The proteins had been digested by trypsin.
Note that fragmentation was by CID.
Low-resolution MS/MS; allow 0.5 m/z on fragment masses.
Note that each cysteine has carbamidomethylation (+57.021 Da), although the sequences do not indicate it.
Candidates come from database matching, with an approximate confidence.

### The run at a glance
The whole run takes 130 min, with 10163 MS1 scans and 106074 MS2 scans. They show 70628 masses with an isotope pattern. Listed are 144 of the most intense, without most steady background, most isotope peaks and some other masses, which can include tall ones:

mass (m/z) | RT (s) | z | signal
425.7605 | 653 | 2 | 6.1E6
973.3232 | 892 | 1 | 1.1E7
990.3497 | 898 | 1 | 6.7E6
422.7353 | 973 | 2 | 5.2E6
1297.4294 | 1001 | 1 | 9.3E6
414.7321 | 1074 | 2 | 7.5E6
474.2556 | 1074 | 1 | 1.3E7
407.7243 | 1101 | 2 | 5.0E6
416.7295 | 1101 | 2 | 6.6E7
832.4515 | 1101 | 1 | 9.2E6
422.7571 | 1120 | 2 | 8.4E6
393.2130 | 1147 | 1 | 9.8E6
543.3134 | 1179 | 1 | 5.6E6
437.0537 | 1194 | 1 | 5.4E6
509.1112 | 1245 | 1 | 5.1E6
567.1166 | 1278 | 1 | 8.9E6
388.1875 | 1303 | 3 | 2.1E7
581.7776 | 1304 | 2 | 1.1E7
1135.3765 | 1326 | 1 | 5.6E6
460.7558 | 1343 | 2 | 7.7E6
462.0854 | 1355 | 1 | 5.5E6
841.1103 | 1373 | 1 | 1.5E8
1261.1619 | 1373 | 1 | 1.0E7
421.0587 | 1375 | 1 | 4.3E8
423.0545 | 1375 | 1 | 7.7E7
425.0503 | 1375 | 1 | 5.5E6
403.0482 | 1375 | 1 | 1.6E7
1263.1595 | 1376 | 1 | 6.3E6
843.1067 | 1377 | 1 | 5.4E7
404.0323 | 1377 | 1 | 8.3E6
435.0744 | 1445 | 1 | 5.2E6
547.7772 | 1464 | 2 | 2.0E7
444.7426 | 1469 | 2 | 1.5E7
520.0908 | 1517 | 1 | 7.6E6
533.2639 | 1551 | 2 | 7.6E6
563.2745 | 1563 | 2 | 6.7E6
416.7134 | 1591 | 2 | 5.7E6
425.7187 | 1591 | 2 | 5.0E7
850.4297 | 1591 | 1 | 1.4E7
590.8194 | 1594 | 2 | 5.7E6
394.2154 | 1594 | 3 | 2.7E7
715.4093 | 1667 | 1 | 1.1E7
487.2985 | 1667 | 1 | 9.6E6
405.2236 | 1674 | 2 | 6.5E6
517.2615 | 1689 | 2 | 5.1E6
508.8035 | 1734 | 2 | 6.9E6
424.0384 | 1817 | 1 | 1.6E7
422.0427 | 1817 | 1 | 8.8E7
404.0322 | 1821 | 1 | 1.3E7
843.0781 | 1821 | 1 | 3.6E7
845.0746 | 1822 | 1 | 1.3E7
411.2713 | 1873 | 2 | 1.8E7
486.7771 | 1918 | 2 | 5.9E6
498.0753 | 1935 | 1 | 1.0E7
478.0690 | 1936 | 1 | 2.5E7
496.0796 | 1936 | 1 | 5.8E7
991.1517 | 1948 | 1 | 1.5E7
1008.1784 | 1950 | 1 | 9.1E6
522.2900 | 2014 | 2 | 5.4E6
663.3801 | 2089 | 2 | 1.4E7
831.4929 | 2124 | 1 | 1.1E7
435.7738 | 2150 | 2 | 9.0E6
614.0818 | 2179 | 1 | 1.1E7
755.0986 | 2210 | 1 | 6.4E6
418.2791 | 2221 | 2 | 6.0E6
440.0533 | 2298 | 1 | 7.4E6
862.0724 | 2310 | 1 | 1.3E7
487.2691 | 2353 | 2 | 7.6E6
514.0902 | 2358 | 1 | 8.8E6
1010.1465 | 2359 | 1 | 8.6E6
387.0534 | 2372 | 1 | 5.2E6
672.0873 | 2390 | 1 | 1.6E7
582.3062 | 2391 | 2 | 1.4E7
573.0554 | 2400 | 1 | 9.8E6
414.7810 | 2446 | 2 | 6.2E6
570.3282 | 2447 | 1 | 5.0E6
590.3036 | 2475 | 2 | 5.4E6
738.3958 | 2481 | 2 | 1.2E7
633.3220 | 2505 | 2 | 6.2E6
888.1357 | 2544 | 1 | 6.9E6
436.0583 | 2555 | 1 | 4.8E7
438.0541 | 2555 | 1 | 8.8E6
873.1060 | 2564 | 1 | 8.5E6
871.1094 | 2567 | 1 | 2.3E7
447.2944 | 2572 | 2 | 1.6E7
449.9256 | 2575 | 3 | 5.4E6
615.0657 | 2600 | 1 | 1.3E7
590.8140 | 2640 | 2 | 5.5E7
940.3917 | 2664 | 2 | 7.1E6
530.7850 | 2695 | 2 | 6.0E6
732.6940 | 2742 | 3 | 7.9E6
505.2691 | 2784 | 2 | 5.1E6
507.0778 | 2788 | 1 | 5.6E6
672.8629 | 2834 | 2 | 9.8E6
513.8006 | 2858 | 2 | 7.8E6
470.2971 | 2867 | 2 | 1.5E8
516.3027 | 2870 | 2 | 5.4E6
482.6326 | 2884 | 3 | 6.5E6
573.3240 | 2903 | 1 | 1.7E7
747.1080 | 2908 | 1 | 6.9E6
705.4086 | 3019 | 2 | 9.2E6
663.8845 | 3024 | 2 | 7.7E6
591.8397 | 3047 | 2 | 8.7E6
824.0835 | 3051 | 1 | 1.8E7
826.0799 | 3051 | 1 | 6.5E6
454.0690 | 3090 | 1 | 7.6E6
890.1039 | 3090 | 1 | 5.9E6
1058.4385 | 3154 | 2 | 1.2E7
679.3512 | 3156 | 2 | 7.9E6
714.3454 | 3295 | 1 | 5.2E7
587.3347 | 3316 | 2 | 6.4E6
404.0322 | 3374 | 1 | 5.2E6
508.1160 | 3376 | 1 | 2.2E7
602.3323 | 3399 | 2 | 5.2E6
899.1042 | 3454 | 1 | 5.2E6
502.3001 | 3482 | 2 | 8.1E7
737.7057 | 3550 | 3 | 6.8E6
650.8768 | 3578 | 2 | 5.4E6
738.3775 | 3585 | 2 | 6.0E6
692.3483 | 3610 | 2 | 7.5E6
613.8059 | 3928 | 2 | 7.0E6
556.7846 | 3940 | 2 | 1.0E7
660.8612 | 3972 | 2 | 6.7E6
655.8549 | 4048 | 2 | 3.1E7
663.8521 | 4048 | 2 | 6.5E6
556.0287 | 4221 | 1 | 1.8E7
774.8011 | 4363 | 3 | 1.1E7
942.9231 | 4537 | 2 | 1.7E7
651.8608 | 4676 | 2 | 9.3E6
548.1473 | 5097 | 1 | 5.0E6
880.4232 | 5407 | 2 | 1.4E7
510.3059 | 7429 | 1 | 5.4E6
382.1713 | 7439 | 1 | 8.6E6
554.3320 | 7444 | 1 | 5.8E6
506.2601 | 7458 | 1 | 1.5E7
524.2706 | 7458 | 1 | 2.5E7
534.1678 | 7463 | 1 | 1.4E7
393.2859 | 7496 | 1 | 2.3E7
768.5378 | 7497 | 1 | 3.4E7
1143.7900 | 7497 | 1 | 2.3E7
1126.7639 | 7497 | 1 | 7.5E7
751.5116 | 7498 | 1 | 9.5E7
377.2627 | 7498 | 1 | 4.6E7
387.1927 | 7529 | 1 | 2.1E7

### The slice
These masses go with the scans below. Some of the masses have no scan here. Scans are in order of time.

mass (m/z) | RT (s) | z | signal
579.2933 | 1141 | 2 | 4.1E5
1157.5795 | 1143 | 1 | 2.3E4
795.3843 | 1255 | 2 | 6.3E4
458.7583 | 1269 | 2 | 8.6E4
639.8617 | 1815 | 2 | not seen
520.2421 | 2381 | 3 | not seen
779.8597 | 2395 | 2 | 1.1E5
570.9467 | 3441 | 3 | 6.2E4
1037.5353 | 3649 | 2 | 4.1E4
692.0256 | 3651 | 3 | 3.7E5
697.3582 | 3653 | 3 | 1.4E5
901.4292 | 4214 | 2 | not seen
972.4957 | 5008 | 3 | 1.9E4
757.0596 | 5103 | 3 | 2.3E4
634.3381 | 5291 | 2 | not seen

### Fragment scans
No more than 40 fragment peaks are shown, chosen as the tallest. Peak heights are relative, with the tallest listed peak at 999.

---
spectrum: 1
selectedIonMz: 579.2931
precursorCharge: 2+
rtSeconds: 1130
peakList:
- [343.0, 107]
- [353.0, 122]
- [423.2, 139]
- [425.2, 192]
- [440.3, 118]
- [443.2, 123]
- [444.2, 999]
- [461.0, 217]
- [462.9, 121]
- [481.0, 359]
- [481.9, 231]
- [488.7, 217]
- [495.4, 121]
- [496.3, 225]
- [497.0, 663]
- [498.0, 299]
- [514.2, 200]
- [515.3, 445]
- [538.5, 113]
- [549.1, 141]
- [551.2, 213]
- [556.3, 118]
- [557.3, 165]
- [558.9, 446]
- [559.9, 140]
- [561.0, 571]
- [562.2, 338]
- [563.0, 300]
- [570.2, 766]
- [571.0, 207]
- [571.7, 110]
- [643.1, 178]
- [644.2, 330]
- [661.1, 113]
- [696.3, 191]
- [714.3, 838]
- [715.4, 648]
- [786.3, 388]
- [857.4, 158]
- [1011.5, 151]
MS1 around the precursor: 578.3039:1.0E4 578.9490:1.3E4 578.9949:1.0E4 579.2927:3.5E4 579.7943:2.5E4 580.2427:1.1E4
Candidate sequences: {"ASAAAAAEAPAEK": 0.99}
Explained peaks: b6-H2O = 425.2, b6 = 443.2, y4 = 444.2, b7-H2O = 496.3, b7 = 514.2, y5 = 515.3, precursor-H2O++ = 570.2, b8 = 643.1, y6 = 644.2, b9-H2O = 696.3, b9 = 714.3, y8 = 786.3, y9 = 857.4, b12 = 1011.5

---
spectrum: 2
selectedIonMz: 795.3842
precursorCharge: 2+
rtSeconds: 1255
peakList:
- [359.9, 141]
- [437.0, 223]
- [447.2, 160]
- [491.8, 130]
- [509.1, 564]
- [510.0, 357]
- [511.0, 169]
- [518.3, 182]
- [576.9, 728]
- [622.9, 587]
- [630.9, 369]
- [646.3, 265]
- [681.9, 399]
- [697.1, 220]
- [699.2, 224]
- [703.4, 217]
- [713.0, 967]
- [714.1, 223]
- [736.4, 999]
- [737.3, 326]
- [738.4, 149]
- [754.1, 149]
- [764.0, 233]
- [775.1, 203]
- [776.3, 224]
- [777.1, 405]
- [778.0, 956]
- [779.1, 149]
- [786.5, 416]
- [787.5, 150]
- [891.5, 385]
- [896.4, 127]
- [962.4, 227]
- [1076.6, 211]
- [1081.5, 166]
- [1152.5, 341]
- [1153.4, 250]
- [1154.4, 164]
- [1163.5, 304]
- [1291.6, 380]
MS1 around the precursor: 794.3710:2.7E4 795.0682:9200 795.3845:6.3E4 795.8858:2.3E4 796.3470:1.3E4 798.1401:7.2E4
Candidate sequences: {"NLAQSNATSGGAASGGAR": 0.99}
Explained peaks: y5 = 447.2, y6 = 518.3, y8 = 646.3, y16++ = 681.9, b7 = 699.2, y9 = 703.4, precursor-H2O++ = 786.5, y11 = 891.5, y12 = 962.4, y13 = 1076.6, y14 = 1163.5, y15 = 1291.6

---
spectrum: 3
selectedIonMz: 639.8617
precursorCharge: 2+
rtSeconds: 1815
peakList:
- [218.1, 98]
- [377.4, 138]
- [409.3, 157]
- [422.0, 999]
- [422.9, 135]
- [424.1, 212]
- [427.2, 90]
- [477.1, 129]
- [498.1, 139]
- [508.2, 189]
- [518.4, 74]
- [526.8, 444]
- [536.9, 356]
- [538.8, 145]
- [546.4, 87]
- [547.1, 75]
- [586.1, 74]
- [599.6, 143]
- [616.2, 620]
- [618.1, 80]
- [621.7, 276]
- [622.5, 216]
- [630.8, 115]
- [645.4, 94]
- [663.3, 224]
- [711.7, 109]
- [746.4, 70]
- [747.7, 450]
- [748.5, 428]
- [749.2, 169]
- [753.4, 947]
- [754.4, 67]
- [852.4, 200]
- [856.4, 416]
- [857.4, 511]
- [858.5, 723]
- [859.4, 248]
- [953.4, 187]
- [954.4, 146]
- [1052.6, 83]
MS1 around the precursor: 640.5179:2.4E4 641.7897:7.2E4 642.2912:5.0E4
Candidate sequences: {"LIVTVHPSAGER": 0.99}
Explained peaks: y7++ = 377.4, b4-H2O = 409.3, b4 = 427.2, y9++ = 477.1, b5-H2O = 508.2, y10++ = 526.8, y6 = 616.2, precursor-H2O++ = 630.8, b6-H2O = 645.4, b6 = 663.3, y7 = 753.4, y7 M+1 = 754.4, y8 = 852.4, y9 = 953.4, y9 M+1 = 954.4, y10 = 1052.6

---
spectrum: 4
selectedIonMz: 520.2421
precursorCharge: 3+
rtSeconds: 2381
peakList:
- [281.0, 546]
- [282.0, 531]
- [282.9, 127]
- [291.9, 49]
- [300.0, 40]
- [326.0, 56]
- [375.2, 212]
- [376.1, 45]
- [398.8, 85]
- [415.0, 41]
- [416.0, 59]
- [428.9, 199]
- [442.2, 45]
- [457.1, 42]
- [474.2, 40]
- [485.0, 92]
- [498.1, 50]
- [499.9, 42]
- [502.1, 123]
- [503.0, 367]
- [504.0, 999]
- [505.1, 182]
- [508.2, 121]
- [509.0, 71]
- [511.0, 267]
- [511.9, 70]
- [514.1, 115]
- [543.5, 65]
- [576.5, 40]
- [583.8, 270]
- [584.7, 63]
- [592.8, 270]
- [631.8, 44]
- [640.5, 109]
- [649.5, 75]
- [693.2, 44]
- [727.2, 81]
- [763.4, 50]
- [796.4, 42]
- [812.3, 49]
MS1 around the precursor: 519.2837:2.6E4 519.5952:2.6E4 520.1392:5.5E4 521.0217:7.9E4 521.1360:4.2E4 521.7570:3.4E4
Candidate sequences: {"DHPYDPASDSVLSR": 0.99}
Explained peaks: y5++ = 281.0, y3 = 375.2, y3 M+1 = 376.1, b7++ = 398.8, b8++ = 442.2, y4 = 474.2, b9++ = 499.9, b11-H2O++ = 583.8, b11++ = 592.8, b12-H2O++ = 640.5, b12++ = 649.5, y7 = 763.4, b7 = 796.4

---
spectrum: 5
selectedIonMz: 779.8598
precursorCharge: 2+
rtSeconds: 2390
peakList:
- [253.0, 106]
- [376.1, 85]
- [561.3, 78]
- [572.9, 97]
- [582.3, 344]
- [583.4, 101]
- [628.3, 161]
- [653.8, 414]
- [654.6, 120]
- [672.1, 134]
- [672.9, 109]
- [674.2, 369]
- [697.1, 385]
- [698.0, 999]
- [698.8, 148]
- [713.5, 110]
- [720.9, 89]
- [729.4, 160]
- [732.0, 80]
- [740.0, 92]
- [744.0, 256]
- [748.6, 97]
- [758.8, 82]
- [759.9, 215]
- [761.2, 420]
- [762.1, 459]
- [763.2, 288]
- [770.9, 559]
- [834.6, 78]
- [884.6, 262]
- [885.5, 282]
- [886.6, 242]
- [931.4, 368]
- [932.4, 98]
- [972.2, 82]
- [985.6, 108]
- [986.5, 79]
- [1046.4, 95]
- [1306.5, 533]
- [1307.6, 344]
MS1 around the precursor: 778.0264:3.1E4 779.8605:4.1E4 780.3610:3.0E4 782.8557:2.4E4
Candidate sequences: {"DHPYDPASDSVLSR": 0.90}
Explained peaks: b2 = 253.0, y5 = 561.3, b5 = 628.3, y12++ = 653.8, y13-H2O++ = 713.5, precursor-H2O++ = 770.9, y8 = 834.6, y9 = 931.4, y9 M+1 = 932.4, y10 = 1046.4, y12 = 1306.5, y12 M+1 = 1307.6

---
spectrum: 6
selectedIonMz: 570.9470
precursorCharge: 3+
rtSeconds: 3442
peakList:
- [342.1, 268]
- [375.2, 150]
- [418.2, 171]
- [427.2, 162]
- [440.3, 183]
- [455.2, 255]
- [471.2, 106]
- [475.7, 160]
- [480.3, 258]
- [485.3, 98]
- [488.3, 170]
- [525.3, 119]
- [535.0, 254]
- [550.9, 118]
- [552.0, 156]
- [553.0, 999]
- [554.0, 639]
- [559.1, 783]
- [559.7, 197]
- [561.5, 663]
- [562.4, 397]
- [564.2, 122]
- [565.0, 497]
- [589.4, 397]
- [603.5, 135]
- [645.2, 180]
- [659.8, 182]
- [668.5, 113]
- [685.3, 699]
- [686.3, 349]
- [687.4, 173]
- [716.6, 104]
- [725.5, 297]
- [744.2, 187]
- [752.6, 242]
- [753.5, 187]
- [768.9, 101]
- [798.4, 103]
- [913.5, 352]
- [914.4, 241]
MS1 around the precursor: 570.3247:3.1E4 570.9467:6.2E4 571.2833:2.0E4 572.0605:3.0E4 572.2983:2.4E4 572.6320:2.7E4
Candidate sequences: {"HMDGFGVNTYTLISR": 0.99}
Explained peaks: y3 = 375.2, y7++ = 427.2, b9++ = 480.3, y4 = 488.3, b10-H2O++ = 553.0, b10++ = 561.5, precursor-H2O+++ = 565.0, y5 = 589.4, b11-H2O++ = 603.5, b6 = 645.2, b12-H2O++ = 659.8, b13++ = 725.5, b7 = 744.2, y6 = 752.6, b14++ = 768.9

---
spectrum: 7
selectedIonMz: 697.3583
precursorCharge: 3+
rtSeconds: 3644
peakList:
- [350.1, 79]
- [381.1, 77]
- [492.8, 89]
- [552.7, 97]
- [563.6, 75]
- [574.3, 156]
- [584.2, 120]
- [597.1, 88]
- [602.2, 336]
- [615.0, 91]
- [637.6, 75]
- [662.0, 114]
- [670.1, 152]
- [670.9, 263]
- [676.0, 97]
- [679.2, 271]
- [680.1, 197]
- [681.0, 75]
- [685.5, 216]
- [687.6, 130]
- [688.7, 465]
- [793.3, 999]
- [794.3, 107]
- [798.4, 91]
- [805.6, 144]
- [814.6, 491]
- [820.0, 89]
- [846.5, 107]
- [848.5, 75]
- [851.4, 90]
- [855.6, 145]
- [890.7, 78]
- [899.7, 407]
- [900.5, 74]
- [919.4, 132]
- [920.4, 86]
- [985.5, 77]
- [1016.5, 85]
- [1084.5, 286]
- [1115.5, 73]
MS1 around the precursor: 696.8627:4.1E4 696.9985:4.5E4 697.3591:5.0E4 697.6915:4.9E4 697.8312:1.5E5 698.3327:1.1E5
Candidate sequences: {"YEGLPSAHASLLTANLASM[Oxidation]K": 0.99}
Explained peaks: b3 = 350.1, y3 = 381.1, b11++ = 563.6, b13-H2O++ = 662.0, b13++ = 670.9, y6 = 679.2, y16++ = 814.6, b16++ = 820.0, b17-H2O++ = 846.5, y8 = 851.4, b17++ = 855.6, y18++ = 899.7

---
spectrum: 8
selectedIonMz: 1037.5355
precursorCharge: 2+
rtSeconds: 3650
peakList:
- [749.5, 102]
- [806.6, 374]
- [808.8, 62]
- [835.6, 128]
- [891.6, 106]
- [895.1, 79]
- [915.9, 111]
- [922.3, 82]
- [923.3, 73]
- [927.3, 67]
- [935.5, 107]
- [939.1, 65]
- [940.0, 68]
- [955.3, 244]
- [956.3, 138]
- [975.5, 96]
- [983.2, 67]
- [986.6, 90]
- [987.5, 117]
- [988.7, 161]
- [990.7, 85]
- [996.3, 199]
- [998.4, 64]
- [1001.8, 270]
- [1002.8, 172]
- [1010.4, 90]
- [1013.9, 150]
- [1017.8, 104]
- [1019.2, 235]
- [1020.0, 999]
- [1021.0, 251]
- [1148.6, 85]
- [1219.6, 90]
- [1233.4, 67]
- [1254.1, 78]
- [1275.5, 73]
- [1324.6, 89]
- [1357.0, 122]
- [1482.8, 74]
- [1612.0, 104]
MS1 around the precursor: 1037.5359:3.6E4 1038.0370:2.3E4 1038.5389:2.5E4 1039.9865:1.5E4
Compared with scan 7, this peptide measures about 16.00 Da lighter. Moved by the same mass, divided by the ion's charge: scan 7's y8 to 835.6, y16++ to 806.6, y18++ to 891.6.
Candidate sequences: {"YEGLPSAHASLLTANLASMK": 0.90}
Explained peaks: y16++ = 806.6, y8 = 835.6, y18++ = 891.6, y11 = 1148.6, y12 = 1219.6, y13 = 1357.0, y16 = 1612.0

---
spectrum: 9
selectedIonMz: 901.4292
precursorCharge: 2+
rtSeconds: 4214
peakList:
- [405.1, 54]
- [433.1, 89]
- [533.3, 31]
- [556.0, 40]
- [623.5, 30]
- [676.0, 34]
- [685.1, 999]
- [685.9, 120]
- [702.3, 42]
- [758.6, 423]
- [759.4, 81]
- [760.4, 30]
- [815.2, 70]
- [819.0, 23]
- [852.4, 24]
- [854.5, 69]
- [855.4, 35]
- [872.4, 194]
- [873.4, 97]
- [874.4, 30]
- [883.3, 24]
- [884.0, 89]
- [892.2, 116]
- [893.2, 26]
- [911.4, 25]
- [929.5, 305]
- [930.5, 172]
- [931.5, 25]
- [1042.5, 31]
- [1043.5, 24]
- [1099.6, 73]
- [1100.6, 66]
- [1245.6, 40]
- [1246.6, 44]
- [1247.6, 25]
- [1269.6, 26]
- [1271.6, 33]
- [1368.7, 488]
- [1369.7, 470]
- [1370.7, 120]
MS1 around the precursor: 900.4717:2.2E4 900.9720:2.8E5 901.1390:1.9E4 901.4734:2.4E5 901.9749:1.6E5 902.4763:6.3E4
Candidate sequences: {"DMRGAARGGGGGAGSPGGASR": 0.70}
Explained peaks: y9 = 759.4, y9 M+1 = 760.4, b9-H2O = 854.5, b9 = 872.4, y11 = 873.4, y11 M+1 = 874.4, precursor-H2O++ = 892.2, b10-H2O = 911.4, b10 = 929.5, y12 = 930.5, y12 M+1 = 931.5, b12 = 1043.5, y16 = 1271.6

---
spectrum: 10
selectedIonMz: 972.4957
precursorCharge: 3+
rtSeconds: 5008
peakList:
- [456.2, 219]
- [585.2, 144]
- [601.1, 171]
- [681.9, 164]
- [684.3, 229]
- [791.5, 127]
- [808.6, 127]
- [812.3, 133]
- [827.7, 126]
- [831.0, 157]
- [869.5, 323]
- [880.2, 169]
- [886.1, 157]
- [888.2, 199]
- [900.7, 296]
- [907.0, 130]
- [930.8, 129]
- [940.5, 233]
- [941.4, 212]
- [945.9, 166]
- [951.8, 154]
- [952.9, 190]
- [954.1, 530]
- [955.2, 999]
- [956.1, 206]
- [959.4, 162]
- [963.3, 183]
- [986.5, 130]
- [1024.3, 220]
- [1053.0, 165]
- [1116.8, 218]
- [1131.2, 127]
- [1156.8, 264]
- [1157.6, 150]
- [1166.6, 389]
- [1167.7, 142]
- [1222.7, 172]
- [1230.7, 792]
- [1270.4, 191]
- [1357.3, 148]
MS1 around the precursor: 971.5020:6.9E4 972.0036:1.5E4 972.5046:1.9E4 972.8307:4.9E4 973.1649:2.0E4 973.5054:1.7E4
Candidate sequences: {"DLDAVDGGAHLDSPLALVTDAGQVEPLAR": 0.90}
Explained peaks: y4 = 456.2, y5 = 585.2, y6 = 684.3, y7 = 812.3, b17++ = 831.0, y8 = 869.5, b19++ = 930.8, y9 = 940.5, b21++ = 1024.3, b22++ = 1053.0, b23++ = 1116.8, b25++ = 1230.7

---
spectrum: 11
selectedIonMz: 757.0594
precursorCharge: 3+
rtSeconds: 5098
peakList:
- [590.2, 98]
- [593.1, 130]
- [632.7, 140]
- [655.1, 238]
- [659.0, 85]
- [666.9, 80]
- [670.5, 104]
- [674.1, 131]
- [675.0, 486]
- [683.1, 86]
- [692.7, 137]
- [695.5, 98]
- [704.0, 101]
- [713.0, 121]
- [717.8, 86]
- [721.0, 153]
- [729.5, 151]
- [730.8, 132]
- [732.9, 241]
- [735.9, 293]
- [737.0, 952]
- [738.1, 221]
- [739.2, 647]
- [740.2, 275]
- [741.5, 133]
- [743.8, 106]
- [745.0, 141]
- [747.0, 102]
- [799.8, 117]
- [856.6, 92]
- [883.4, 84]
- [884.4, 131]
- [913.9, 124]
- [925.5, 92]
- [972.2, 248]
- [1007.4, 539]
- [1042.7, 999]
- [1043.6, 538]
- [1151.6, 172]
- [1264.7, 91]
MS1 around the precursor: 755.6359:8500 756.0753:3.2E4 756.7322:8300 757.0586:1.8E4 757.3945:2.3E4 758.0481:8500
Candidate sequences: {"ALAADDLAAAATAAHEFLAIDAR as its M+1 isotope": 0.80}
Explained peaks: b15-H2O++ = 659.0, b7 = 670.5, y21+++ = 695.5, b8 = 741.5, y16++ = 799.8, y17++ = 856.6, b10 = 883.4, y18++ = 913.9, y20++ = 1007.4, y21++ = 1042.7

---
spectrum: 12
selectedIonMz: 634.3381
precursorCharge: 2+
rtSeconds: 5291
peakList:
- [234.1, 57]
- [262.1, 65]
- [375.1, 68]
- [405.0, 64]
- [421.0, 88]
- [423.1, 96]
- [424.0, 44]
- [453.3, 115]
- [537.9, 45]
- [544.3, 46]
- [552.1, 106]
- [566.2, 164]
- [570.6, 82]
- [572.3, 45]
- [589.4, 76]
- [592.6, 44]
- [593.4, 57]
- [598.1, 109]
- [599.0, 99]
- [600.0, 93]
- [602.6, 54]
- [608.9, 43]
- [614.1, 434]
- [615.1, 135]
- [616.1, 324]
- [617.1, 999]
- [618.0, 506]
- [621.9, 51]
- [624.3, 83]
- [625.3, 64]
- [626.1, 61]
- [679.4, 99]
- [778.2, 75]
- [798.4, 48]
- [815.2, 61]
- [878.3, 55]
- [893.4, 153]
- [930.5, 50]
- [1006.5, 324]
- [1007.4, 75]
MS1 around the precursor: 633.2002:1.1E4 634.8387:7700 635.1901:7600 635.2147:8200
Candidate sequences: {"NFLDVLLDYR": 0.99}
Explained peaks: a2 = 234.1, b2 = 262.1, b3 = 375.1, y3 = 453.3, y4 = 566.2, b5-NH3 = 572.3, b5 = 589.4, y5 = 679.4, b7-NH3 = 798.4, y7 = 893.4, b8 = 930.5, y8 = 1006.5, y8 M+1 = 1007.4

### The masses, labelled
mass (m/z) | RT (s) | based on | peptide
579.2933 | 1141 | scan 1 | ASAAAAAEAPAEK
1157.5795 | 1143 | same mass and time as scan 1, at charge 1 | ASAAAAAEAPAEK
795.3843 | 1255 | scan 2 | NLAQSNATSGGAASGGAR
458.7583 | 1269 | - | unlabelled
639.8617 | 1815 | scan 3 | LIVTVHPSAGER
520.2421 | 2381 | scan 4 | DHPYDPASDSVLSR
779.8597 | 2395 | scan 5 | DHPYDPASDSVLSR
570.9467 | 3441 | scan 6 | HMDGFGVNTYTLISR
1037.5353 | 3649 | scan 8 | YEGLPSAHASLLTANLASMK
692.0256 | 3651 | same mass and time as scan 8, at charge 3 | YEGLPSAHASLLTANLASMK
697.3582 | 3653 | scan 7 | YEGLPSAHASLLTANLASM[Oxidation]K
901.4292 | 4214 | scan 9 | DMRGAARGGGGGAGSPGGASR (uncertain)
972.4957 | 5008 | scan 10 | DLDAVDGGAHLDSPLALVTDAGQVEPLAR
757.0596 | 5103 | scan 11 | ALAADDLAAAATAAHEFLAIDAR as its M+1 isotope (uncertain)
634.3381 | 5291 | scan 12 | NFLDVLLDYR